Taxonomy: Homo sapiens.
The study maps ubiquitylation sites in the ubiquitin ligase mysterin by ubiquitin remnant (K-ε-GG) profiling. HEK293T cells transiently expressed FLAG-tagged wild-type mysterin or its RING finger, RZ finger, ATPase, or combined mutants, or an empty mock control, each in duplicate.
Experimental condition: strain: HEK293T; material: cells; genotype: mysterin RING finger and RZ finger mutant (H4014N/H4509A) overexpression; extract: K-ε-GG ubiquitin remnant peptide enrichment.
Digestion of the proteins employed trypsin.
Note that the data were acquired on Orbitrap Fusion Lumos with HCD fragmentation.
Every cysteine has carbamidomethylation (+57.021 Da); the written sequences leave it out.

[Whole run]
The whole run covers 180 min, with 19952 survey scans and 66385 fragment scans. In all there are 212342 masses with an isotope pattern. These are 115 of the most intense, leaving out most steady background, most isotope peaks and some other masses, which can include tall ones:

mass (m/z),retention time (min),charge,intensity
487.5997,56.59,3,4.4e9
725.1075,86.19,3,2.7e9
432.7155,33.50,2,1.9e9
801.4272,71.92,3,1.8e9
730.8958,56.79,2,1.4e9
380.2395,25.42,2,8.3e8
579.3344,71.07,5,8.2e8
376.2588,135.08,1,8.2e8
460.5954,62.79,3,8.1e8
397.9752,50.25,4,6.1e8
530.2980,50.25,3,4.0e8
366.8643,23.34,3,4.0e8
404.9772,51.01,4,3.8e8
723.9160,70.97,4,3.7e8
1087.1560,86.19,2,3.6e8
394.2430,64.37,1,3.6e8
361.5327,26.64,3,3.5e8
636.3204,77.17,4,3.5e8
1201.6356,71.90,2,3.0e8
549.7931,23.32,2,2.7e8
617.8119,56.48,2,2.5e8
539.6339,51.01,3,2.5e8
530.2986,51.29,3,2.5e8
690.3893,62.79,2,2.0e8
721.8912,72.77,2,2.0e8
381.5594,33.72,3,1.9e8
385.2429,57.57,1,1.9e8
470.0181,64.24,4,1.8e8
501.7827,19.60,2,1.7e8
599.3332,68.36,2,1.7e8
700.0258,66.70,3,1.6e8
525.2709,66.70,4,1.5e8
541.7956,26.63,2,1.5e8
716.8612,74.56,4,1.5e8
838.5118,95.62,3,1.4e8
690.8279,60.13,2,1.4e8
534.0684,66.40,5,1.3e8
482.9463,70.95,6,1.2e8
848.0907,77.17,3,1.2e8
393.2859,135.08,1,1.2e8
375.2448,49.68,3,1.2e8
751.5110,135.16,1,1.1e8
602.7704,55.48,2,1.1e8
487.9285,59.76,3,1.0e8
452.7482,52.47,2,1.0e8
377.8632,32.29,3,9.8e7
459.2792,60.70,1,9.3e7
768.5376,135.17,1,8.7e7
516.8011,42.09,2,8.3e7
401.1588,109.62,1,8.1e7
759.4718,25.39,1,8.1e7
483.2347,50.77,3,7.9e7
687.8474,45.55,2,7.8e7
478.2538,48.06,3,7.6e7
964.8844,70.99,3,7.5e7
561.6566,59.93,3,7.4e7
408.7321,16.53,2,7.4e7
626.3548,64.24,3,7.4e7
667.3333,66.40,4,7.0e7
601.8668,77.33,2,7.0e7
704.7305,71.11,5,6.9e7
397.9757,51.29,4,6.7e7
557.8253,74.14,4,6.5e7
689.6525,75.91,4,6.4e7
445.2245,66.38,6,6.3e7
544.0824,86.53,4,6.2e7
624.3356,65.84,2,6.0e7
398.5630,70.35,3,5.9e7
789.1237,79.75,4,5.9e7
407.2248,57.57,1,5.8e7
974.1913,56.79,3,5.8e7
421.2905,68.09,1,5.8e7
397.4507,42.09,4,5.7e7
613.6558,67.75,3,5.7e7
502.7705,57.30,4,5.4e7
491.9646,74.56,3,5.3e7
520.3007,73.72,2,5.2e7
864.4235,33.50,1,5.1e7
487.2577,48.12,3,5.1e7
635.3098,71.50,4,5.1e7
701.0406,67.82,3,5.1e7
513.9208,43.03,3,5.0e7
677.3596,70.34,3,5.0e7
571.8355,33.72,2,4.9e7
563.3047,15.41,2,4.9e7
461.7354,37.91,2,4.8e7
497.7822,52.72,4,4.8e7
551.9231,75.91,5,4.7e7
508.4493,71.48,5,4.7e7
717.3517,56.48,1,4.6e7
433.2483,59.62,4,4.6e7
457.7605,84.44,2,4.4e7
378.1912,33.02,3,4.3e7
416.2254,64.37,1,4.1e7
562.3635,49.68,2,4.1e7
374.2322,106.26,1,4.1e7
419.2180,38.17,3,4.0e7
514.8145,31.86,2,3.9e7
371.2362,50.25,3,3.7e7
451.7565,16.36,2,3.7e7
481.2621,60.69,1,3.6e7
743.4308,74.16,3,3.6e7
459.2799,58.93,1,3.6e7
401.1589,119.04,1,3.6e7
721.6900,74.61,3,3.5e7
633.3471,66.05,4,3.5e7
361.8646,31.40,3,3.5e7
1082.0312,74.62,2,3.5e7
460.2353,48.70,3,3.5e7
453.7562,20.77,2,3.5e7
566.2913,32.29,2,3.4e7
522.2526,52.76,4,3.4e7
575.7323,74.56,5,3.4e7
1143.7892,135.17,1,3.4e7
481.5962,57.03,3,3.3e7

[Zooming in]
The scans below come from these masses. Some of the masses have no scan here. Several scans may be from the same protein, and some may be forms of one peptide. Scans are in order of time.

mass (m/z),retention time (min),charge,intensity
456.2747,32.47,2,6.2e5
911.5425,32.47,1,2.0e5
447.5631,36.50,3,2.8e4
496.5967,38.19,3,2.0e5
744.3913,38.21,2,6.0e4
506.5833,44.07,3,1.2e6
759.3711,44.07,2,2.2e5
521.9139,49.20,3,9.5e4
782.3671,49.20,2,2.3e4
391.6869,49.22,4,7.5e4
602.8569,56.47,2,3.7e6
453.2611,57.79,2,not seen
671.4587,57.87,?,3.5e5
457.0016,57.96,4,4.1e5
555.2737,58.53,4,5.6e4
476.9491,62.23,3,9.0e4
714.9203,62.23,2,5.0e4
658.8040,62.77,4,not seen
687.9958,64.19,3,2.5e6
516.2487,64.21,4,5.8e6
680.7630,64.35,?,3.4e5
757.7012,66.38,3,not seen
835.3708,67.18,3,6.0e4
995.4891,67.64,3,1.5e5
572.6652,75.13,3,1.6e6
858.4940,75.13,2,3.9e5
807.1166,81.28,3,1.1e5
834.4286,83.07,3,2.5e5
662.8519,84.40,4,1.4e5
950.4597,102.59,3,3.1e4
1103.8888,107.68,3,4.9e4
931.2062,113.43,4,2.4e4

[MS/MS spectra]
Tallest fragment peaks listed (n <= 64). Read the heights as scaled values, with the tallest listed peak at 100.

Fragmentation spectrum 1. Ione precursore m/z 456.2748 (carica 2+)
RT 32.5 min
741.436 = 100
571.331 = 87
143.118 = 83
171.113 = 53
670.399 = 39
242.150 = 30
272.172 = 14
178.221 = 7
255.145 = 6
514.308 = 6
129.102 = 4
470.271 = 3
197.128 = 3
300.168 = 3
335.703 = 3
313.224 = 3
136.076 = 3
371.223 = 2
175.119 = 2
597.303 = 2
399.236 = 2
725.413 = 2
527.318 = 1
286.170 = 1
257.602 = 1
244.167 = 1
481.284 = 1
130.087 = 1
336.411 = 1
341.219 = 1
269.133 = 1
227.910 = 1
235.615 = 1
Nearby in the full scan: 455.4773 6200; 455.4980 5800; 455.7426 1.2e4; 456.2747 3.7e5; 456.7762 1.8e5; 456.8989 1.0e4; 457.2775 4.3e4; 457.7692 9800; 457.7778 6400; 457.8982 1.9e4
Candidate sequences:
* AVAVGK(+114.04)PR 99%
From: Serine/threonine-protein phosphatase PGAM5, mitochondrial (PGAM5, Q96HS1)
Explained peaks:
  143.118 a2
  171.113 b2
  175.119 y1
  242.150 b3
  255.145 y2-17
  272.172 y2
  286.170 y4^2
  300.168 int. GK(+114.04)
  313.224 a4
  335.703 y5^2
  341.219 b4
  371.223 y6^2
  399.236 int. VGK(+114.04)
  470.271 int. AVGK(+114.04)
  514.308 y3
  571.331 y4
  670.399 y5
  741.436 y6

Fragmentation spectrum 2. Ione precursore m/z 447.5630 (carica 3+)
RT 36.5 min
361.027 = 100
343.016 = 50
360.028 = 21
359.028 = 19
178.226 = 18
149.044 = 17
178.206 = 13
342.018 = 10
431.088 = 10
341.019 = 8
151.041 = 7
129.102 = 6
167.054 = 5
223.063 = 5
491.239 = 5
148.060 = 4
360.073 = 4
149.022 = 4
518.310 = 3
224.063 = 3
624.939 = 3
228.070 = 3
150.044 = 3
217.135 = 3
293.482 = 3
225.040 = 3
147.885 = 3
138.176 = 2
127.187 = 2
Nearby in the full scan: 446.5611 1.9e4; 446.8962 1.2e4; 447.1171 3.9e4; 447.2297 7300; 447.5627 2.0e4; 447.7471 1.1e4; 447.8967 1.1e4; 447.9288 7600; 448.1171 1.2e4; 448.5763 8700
Candidate sequences:
* RHQK(+114.04)GEMVLE 50%
* none of these 50%
From: Sphingolipid delta(4)-desaturase DES1 (DEGS1, O15121), if the peptide is right
Explained peaks:
  148.060 y1
  491.239 b7^2

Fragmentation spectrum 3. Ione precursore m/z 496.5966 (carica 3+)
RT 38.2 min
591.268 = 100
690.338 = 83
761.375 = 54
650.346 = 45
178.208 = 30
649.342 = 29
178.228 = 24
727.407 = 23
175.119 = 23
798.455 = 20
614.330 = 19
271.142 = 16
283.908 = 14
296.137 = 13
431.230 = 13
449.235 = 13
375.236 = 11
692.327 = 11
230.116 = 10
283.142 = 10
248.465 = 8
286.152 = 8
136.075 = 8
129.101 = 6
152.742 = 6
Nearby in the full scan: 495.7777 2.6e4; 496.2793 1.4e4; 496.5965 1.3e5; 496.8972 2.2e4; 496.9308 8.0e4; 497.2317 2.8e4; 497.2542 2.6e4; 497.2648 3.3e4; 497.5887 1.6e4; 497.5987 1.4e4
Candidate sequences:
* AAK(+114.04)TQLAVCQQR 99%
From: Peptidyl-prolyl cis-trans isomerase FKBP4 (FKBP4, Q02790)
Explained peaks:
  175.119 y1
  230.116 int. TQ
  286.152 y2-17
  296.137 y4^2
  431.230 y3
  591.268 y4
  614.330 b5
  690.338 y5
  727.407 b6
  761.375 y6
  798.455 b7

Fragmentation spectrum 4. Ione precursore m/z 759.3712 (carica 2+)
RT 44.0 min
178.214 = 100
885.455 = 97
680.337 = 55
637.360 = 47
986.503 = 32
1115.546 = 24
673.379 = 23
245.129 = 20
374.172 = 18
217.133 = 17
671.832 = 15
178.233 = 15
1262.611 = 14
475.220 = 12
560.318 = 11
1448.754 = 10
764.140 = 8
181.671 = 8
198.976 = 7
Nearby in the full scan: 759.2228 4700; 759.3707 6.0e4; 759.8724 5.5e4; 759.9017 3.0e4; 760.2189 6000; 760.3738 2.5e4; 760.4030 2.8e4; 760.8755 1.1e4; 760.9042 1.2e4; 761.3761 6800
Candidate sequences:
* GTPFETPDQGK(+114.04)AR 99%
From: ORM1-like protein 1 (ORMDL1, Q9P0S3) (or a close relative)
Explained peaks:
  217.133 int. PF-28
  245.129 int. PF
  374.172 int. PFE
  475.220 int. TPFE
  673.379 y5
  680.337 y11^2
  885.455 y7
  986.503 y8
  1115.546 y9
  1262.611 y10

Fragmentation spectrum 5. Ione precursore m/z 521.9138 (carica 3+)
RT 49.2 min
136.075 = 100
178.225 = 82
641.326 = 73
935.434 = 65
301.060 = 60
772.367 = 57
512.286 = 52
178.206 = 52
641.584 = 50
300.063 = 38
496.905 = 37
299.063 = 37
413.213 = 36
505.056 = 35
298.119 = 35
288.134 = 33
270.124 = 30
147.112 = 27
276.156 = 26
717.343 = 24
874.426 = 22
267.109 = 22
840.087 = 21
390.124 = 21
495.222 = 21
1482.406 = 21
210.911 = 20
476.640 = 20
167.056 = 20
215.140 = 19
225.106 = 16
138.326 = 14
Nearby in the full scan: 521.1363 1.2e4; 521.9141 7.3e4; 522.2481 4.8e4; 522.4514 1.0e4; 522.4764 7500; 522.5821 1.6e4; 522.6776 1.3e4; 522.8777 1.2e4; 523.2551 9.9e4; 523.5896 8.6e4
Candidate sequences:
* EWAK(+114.04)YMEVHEK 99%
From: Tyrosine-protein phosphatase non-receptor type 23 (PTPN23, Q9H3S7)
Explained peaks:
  136.075 imm Y
  147.112 y1
  267.109 int. HE
  276.156 y2
  288.134 a2
  298.119 b2-18
  413.213 y3
  495.222 int. EVHE
  512.286 y4
  641.326 y5
  772.367 y6
  935.434 y7

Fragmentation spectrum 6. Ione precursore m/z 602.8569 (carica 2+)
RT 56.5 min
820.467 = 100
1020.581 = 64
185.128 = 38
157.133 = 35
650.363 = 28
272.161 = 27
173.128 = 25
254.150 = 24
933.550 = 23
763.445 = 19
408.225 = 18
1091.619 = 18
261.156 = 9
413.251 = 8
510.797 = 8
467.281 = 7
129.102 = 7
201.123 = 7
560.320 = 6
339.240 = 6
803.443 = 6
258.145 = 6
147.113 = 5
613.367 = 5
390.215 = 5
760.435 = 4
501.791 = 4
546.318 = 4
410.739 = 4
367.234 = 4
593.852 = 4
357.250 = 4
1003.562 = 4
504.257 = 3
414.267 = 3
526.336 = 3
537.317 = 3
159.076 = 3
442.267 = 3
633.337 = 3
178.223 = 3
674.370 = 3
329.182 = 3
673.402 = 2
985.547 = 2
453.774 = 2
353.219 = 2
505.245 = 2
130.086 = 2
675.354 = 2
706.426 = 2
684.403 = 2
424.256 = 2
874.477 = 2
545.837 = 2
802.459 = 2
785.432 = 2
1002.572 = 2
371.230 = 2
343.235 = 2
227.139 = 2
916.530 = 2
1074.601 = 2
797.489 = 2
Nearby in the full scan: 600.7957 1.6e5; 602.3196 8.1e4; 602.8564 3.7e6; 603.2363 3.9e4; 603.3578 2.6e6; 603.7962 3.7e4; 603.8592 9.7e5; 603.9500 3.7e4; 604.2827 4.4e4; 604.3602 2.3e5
Candidate sequences:
* LASLGLK(+114.04)FNK 99%
From: Serine/threonine-protein phosphatase PGAM5, mitochondrial (PGAM5, Q96HS1)
Explained peaks:
  129.102 y1-18
  130.086 y1-17
  147.113 y1
  157.133 a2
  159.076 int. AS
  173.128 int. SL-28
  185.128 b2
  201.123 int. SL
  254.150 b3-18
  258.145 int. SLG
  261.156 y2
  272.161 b3
  329.182 int. ASLG
  367.234 b4-18
  371.230 int. SLGL
  390.215 y3-18
  408.225 y3
  410.739 y6^2
  413.251 int. GLK(+114.04)
  424.256 b5-18
  442.267 b5
  467.281 y7^2
  501.791 y8-18^2
  504.257 int. K(+114.04)FN
  510.797 y8^2
  526.336 int. LGLK(+114.04)
  546.318 y9^2
  560.320 int. GLK(+114.04)F
  593.852 precursor-18^2
  633.337 y4-17
  650.363 y4
  763.445 y5
  797.489 b7
  803.443 y6-17
  820.467 y6
  916.530 y7-17
  933.550 y7
  1002.572 y8-18
  1003.562 y8-17
  1020.581 y8
  1074.601 y9-17
  1091.619 y9

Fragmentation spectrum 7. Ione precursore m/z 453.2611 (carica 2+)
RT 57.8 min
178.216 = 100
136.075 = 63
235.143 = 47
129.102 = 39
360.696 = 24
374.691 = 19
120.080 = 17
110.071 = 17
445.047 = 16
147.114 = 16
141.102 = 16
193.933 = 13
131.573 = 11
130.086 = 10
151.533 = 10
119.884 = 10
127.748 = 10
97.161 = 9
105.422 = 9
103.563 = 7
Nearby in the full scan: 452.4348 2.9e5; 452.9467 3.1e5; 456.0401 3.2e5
Candidate sequences: unassigned

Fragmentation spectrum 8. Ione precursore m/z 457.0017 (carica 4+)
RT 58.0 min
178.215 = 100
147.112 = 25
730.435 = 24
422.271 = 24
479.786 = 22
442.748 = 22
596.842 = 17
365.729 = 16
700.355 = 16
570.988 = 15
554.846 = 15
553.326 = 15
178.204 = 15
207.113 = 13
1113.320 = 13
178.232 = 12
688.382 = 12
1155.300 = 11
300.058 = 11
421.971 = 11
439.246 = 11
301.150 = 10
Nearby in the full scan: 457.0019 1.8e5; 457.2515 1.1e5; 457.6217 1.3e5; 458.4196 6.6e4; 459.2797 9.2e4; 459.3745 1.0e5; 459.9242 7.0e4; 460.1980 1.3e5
Candidate sequences:
* KDK(+114.04)FSFDLGKGEVIK 45%
* K(+114.04)DKFSFDLGKGEVIK 45%
Localization is not certain.
From: Peptidyl-prolyl cis-trans isomerase FKBP4 (FKBP4, Q02790)
Explained peaks (top candidate):
  147.112 y1
  365.729 y7^2
  422.271 y8^2
  479.786 y9^2
  553.326 y10^2
  596.842 y11^2
  730.435 y7

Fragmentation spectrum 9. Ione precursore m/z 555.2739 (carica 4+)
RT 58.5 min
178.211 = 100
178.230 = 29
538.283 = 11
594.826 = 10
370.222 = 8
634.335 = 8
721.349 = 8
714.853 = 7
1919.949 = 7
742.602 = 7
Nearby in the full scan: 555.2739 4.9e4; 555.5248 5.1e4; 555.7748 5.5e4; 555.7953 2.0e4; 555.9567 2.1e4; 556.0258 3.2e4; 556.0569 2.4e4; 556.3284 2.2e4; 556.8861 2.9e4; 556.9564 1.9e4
Candidate sequences:
* RNVESGEEELASK(+114.04)LDHYK 55%
* RNVESGEEELASKLDHYK(+114.04) 5%
* none of these 40%
Localization is not certain.
From: Serine/threonine-protein phosphatase PGAM5, mitochondrial (PGAM5, Q96HS1), if the peptide is right
Explained peaks (top candidate):
  370.222 b3
  538.283 y8^2
  594.826 y9^2
  714.853 y11-18^2

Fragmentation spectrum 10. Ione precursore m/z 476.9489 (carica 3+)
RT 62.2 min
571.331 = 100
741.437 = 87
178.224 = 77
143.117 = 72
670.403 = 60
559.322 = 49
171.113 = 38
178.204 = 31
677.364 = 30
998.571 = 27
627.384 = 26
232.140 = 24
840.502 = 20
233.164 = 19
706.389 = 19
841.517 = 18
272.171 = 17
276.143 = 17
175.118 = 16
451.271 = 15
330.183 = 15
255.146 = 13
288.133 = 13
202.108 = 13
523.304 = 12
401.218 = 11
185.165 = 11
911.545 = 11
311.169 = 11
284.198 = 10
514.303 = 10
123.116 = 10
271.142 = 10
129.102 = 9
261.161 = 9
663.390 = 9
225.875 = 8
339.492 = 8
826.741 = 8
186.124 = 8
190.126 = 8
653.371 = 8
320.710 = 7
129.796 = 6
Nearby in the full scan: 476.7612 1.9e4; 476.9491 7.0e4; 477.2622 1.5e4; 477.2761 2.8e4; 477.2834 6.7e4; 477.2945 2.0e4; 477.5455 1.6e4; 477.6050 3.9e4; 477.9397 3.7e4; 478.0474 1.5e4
Relative to scan 1, the neutral mass is about 517.29 Da heavier. The peaks in common include scan 1's b2, y1, y2, y3, y4, y5 and y6.
Candidate sequences:
* AVLFSAVAVGK(+114.04)PR 99%
From: Serine/threonine-protein phosphatase PGAM5, mitochondrial (PGAM5, Q96HS1)
Explained peaks:
  143.117 a2
  171.113 b2
  175.118 y1
  233.164 int. LF-28
  255.146 y2-17
  261.161 int. LF
  272.171 y2
  284.198 b3
  514.303 y3
  571.331 y4
  653.371 y5-17
  670.403 y5
  741.437 y6
  840.502 y7
  911.545 y8
  998.571 y9

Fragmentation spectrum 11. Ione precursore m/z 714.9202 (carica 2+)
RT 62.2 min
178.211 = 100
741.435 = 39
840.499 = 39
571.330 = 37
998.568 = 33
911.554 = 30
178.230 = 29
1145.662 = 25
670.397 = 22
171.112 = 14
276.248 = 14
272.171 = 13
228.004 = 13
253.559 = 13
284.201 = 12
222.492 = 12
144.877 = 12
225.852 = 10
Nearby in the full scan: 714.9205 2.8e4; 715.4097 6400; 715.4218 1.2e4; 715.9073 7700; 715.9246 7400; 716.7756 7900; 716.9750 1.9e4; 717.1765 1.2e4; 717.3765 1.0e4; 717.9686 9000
The same neutral mass as scan 10, at another charge and at about the same time. Shared peaks include scan 10's b3, y2, y4, y5, y6, y7, y8 and y9.
Candidate sequences:
* AVLFSAVAVGK(+114.04)PR 99%
From: Serine/threonine-protein phosphatase PGAM5, mitochondrial (PGAM5, Q96HS1)
Explained peaks:
  171.112 b2
  272.171 y2
  284.201 b3
  571.330 y4
  670.397 y5
  741.435 y6
  840.499 y7
  911.554 y8
  998.568 y9

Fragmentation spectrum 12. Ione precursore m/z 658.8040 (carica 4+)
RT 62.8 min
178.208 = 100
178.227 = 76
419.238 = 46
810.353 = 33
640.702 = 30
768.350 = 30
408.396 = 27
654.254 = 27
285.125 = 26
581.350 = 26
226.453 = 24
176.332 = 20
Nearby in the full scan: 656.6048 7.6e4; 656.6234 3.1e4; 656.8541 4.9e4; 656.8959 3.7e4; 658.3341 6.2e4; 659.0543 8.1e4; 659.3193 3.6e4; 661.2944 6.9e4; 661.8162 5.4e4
Candidate sequences:
* K(+114.04)CPFYAAEQDKGALEGSSCPFR 35%
* KCPFYAAEQDK(+114.04)GALEGSSCPFR 25%
* none of these 40%
Localization is not certain.
From: Heme oxygenase 2 (HMOX2, P30519), if the peptide is right
Explained peaks (top candidate):
  419.238 y3
  810.353 b5

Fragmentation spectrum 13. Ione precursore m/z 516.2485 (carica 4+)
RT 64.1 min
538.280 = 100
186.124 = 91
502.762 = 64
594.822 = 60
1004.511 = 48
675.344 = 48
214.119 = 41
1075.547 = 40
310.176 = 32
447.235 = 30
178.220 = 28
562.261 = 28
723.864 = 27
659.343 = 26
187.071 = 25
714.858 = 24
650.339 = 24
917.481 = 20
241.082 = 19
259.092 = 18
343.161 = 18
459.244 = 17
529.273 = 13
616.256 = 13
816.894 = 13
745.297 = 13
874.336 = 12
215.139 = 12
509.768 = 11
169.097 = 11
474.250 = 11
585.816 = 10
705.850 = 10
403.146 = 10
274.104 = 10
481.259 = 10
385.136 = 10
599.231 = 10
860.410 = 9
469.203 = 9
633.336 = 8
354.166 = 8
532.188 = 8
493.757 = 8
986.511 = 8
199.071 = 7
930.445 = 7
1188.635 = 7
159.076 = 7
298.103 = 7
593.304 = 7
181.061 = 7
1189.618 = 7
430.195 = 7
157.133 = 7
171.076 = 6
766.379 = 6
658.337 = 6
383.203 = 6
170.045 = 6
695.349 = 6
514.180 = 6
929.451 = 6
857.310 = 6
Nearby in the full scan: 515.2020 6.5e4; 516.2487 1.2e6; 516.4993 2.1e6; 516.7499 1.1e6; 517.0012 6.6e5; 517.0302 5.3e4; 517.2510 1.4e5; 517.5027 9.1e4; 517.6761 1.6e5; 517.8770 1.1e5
Candidate sequences:
* NVESGEEELASK(+114.04)LDHYK 99%
From: Serine/threonine-protein phosphatase PGAM5, mitochondrial (PGAM5, Q96HS1)
Explained peaks:
  159.076 int. AS
  186.124 a2
  187.071 int. GE
  214.119 b2
  241.082 int. EE-18
  259.092 int. EE
  274.104 int. ESG
  310.176 y2
  343.161 b3
  403.146 int. ESGE
  430.195 b4
  447.235 y3
  459.244 y6^2
  469.203 b5-18
  493.757 y7-18^2
  502.762 y7^2
  529.273 y8-18^2
  538.280 y8^2
  562.261 y4
  585.816 y9-18^2
  594.822 y9^2
  599.231 b6-17
  616.256 b6
  650.339 y10-18^2
  659.343 y10^2
  675.344 y5
  714.858 y11-18^2
  723.864 y11^2
  745.297 b7
  816.894 y13^2
  857.310 b8-17
  860.410 y14^2
  874.336 b8
  917.481 y6
  986.511 y7-18
  1004.511 y7
  1075.547 y8
  1188.635 y9

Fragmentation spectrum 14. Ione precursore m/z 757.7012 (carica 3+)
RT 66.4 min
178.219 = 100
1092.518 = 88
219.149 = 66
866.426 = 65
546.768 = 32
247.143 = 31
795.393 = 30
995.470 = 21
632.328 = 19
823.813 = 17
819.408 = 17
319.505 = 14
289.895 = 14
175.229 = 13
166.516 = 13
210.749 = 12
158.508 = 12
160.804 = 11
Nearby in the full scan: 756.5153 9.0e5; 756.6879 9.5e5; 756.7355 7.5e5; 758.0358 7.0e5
Candidate sequences:
* FVLK(+114.04)NYGENPEAYNEELK 90%
From: Tyrosine-protein phosphatase non-receptor type 23 (PTPN23, Q9H3S7)
Explained peaks:
  219.149 a2
  247.143 b2
  546.768 y9^2
  632.328 y5
  795.393 y6
  866.426 y7
  995.470 y8
  1092.518 y9

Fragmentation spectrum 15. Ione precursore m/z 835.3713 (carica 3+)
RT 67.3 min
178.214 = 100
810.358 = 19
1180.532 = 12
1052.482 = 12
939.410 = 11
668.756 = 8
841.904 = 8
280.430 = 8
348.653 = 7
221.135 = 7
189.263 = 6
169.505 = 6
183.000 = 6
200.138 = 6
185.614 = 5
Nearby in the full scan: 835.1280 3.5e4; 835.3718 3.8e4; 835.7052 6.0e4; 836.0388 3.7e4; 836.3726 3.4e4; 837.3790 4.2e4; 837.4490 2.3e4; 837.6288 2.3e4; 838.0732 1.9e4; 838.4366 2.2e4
Candidate sequences:
* CPFYAAEQDK(+114.04)GALEGSSCPFR 60%
* none of these 40%
From: Heme oxygenase 2 (HMOX2, P30519), if the peptide is right
Explained peaks:
  810.358 y7
  939.410 y8
  1052.482 y9
  1180.532 y11

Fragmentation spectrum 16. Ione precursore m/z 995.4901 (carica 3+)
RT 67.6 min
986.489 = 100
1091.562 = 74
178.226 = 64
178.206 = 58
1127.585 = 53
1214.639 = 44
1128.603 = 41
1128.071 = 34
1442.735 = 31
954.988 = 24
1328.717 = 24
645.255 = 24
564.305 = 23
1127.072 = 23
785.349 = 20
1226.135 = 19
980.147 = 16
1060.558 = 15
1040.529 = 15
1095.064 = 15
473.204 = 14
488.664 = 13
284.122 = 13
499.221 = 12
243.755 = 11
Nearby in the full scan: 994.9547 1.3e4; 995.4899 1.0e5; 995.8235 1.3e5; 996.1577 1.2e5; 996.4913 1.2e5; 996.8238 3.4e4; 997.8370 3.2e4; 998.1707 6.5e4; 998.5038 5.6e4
Candidate sequences:
* ATESGAQSAPLPM(+15.99)EGVDISPK(+114.04)QDEGVLK 55%
* ATESGAQSAPLPM(+15.99)EGVDISPKQDEGVLK(+114.04) 5%
* none of these 40%
Localization is not certain.
From: Peptidyl-prolyl cis-trans isomerase FKBP4 (FKBP4, Q02790), if the peptide is right
Explained peaks (top candidate):
  284.122 b3-18
  499.221 b6-18
  564.305 y9^2
  645.255 int. PM(+15.99)EGVD
  785.349 b9-18
  986.489 y17^2
  1091.562 y19^2
  1127.072 y20^2
  1127.585 y9
  1214.639 y10
  1442.735 y12

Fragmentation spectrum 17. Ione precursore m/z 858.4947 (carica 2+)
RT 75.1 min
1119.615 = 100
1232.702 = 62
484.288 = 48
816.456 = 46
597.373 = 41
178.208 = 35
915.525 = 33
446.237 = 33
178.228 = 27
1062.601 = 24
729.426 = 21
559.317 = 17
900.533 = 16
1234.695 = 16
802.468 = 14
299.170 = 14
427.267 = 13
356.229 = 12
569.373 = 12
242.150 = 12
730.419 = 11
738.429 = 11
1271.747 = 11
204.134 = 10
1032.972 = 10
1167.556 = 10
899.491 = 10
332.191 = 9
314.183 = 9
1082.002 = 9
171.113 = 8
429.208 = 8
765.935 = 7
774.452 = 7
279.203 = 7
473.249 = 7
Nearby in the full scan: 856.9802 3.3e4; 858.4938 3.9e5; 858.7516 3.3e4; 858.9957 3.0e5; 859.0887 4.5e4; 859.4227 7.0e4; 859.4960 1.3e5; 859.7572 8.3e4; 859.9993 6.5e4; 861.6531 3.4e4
Candidate sequences:
* LGAK(+114.04)LGFVSGLINQGK 99%
From: V-type proton ATPase 116 kDa subunit a 2 (ATP6V0A2, Q9Y487)
Explained peaks:
  171.113 b2
  204.134 y2
  242.150 b3
  314.183 y3-18
  332.191 y3
  356.229 int. K(+114.04)L
  427.267 int. AK(+114.04)L
  429.208 y4-17
  446.237 y4
  484.288 b4
  559.317 y5
  569.373 a5
  597.373 b5
  729.426 y7
  816.456 y8
  900.533 b8
  915.525 y9
  1062.601 y10
  1119.615 y11
  1232.702 y12

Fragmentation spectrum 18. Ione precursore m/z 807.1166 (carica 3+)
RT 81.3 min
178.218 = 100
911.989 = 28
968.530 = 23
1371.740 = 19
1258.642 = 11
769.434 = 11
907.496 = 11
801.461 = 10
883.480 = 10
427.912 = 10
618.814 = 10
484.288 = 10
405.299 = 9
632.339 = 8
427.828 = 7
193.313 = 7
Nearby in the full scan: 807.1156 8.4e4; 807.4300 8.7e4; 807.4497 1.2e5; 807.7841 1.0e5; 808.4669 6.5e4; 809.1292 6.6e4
Candidate sequences:
* LGAK(+114.04)LGFVSGLINQGKVEAFEK 60%
* none of these 40%
From: V-type proton ATPase 116 kDa subunit a 2 (ATP6V0A2, Q9Y487), if the peptide is right
Explained peaks:
  484.288 b4
  801.461 b7
  883.480 y16^2
  907.496 y8
  911.989 y17^2
  968.530 y18^2

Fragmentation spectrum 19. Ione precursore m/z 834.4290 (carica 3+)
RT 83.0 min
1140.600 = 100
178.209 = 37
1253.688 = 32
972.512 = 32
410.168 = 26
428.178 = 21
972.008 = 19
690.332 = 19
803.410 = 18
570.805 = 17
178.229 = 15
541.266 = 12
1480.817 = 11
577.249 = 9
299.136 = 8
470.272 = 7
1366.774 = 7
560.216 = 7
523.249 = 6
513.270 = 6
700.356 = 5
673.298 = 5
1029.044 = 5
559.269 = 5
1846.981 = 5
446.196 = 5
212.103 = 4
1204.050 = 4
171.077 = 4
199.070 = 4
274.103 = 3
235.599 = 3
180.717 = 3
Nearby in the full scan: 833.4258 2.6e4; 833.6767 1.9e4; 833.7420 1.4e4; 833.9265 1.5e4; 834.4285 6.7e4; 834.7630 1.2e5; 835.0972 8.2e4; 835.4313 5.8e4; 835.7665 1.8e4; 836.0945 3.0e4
Candidate sequences:
* ESGATIPSFMNIIPTK(+114.04)ETPPTR 90%
From: V-type proton ATPase 116 kDa subunit a 2 (ATP6V0A2, Q9Y487)
Explained peaks:
  199.070 b2-18
  274.103 b3
  428.178 b5-18
  470.272 y4
  513.270 y8-18^2
  541.266 b6-18
  559.269 b6
  570.805 y9^2
  577.249 int. PSFMN
  690.332 int. PSFMNI
  700.356 y6
  972.008 y16^2
  972.512 y16^2 isotope
  1140.600 y9
  1253.688 y10
  1366.774 y11
  1480.817 y12

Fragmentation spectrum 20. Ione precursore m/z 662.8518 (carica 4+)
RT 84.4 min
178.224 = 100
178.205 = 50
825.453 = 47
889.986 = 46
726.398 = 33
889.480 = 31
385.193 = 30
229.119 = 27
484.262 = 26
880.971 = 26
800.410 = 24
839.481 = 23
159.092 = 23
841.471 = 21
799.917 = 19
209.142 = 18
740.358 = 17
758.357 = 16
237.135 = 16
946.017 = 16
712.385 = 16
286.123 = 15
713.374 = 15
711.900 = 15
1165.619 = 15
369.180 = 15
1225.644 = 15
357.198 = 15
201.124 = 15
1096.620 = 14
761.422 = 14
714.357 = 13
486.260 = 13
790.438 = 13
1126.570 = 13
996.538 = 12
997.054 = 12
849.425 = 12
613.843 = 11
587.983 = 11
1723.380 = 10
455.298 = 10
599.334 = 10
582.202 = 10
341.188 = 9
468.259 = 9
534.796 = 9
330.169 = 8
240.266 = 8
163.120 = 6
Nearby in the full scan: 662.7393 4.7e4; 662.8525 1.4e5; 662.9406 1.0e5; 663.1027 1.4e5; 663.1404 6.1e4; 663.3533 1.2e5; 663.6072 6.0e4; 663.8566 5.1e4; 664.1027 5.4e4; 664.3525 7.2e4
Candidate sequences:
* HVFSWTLQQVTRPWLSQHLER 90%
From: TELO2-interacting protein 2 (TTI2, Q6NXR4)
Explained peaks:
  159.092 imm W
  209.142 a2
  237.135 b2
  740.358 b6-18
  758.357 b6
  761.422 y12^2
  825.453 y13^2
  880.971 y14-17^2
  889.480 y14^2
  889.986 y14^2 isotope
  946.017 y15^2
  996.538 y16^2
  1165.619 y9

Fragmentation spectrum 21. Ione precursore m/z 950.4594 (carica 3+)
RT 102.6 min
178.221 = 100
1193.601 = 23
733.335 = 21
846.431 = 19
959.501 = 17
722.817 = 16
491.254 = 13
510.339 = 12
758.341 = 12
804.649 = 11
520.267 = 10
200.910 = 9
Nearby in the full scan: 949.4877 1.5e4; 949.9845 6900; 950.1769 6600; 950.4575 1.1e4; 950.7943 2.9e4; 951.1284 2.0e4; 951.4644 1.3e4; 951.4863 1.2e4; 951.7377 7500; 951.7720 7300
Candidate sequences:
* APSNTFHPQDFSDVISFILYGNSHR 60%
* none of these 40%
From: Serine/threonine-protein kinase SMG1 (SMG1, Q96Q15), if the peptide is right
Explained peaks:
  733.335 y6
  959.501 y8
  1193.601 y10

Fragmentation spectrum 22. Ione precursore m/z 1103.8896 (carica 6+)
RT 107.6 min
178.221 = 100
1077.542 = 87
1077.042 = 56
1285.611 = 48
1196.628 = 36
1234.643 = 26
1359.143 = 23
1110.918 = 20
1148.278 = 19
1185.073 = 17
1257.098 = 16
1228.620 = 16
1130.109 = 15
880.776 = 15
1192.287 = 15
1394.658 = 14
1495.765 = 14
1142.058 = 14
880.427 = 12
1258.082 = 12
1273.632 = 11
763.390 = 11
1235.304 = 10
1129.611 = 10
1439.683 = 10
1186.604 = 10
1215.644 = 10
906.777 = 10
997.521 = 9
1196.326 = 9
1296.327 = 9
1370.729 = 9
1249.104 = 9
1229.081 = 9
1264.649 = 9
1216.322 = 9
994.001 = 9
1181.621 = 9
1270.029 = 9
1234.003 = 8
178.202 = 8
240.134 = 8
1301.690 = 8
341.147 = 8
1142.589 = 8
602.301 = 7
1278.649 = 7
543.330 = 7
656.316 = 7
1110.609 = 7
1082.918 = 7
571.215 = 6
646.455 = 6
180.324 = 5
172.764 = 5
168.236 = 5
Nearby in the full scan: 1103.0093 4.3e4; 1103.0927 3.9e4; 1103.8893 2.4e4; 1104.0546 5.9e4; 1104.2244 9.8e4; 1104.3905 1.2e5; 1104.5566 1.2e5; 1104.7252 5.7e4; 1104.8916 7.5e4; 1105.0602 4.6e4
Candidate sequences: no confident match

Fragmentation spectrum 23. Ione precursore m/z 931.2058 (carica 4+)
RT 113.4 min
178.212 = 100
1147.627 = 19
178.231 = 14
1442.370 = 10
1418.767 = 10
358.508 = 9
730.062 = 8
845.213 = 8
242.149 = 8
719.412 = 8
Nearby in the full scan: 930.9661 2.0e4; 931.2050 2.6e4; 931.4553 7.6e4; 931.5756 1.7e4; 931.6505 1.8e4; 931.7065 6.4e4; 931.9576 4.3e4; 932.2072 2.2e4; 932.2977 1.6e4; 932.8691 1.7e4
Candidate sequences:
* SETMCLAQLFLQSGTAYECLSALGEK(+114.04)GLVQFR 60%
* none of these 40%
From: V-type proton ATPase 116 kDa subunit a 2 (ATP6V0A2, Q9Y487), if the peptide is right
Explained peaks:
  719.412 y6
  1147.627 y9
  1418.767 y12

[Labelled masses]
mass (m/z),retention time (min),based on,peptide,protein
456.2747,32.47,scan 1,AVAVGK(+114.04)PR,PGAM5
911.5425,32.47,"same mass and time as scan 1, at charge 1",AVAVGK(+114.04)PR,PGAM5
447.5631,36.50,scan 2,RHQK(+114.04)GEMVLE (uncertain),"DEGS1, if the peptide is right"
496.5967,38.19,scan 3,AAK(+114.04)TQLAVCQQR,FKBP4
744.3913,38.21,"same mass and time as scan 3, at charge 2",AAK(+114.04)TQLAVCQQR,FKBP4
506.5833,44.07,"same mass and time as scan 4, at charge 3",GTPFETPDQGK(+114.04)AR,ORMDL1 (or a close relative)
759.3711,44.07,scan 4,GTPFETPDQGK(+114.04)AR,ORMDL1 (or a close relative)
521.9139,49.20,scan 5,EWAK(+114.04)YMEVHEK,PTPN23
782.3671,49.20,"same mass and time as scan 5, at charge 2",EWAK(+114.04)YMEVHEK,PTPN23
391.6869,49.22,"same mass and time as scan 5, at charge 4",EWAK(+114.04)YMEVHEK,PTPN23
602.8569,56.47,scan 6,LASLGLK(+114.04)FNK,PGAM5
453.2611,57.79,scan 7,unassigned,-
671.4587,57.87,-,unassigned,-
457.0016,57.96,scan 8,KDK(+114.04)FSFDLGKGEVIK (site uncertain),FKBP4
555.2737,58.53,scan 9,RNVESGEEELASK(+114.04)LDHYK (uncertain),"PGAM5, if the peptide is right"
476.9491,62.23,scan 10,AVLFSAVAVGK(+114.04)PR,PGAM5
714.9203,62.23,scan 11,AVLFSAVAVGK(+114.04)PR,PGAM5
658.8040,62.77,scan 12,K(+114.04)CPFYAAEQDKGALEGSSCPFR (only a guess),"HMOX2, if the peptide is right"
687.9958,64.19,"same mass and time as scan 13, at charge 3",NVESGEEELASK(+114.04)LDHYK,PGAM5
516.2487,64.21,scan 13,NVESGEEELASK(+114.04)LDHYK,PGAM5
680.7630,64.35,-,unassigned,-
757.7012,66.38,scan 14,FVLK(+114.04)NYGENPEAYNEELK,PTPN23
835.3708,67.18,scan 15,CPFYAAEQDK(+114.04)GALEGSSCPFR (uncertain),"HMOX2, if the peptide is right"
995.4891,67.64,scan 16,ATESGAQSAPLPM(+15.99)EGVDISPK(+114.04)QDEGVLK (uncertain),"FKBP4, if the peptide is right"
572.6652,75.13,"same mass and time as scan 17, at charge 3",LGAK(+114.04)LGFVSGLINQGK,ATP6V0A2
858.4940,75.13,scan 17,LGAK(+114.04)LGFVSGLINQGK,ATP6V0A2
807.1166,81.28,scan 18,LGAK(+114.04)LGFVSGLINQGKVEAFEK (uncertain),"ATP6V0A2, if the peptide is right"
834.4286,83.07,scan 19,ESGATIPSFMNIIPTK(+114.04)ETPPTR,ATP6V0A2
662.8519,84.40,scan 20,HVFSWTLQQVTRPWLSQHLER,TTI2
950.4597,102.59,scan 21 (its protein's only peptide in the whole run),APSNTFHPQDFSDVISFILYGNSHR (uncertain),"SMG1, if the peptide is right (rests on one peptide)"
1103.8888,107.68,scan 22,unassigned,-
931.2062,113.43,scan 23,SETMCLAQLFLQSGTAYECLSALGEK(+114.04)GLVQFR (uncertain),"ATP6V0A2, if the peptide is right"

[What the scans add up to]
- Scans 1, 6, 10, 11 and 13: 4 peptides of Serine/threonine-protein phosphatase PGAM5, mitochondrial (PGAM5, Q96HS1). These scans cover residues 20-32, 77-93 and 135-144 of its 289 residues. Scan 9 may belong here too.
- Scans 3 and 8: 2 peptides of Peptidyl-prolyl cis-trans isomerase FKBP4 (FKBP4, Q02790). These scans cover residues 74-88 and 388-399 of its 459 residues. Scan 16 may belong here too.
- Scans 5 and 14: 2 peptides of Tyrosine-protein phosphatase non-receptor type 23 (PTPN23, Q9H3S7). These scans cover residues 29-46 and 497-507 of its 1636 residues.
- Scans 17 and 19: 2 peptides of V-type proton ATPase 116 kDa subunit a 2 (ATP6V0A2, Q9Y487). These scans cover residues 169-184 and 348-369 of its 856 residues. Scans 18 and 23 may belong here too.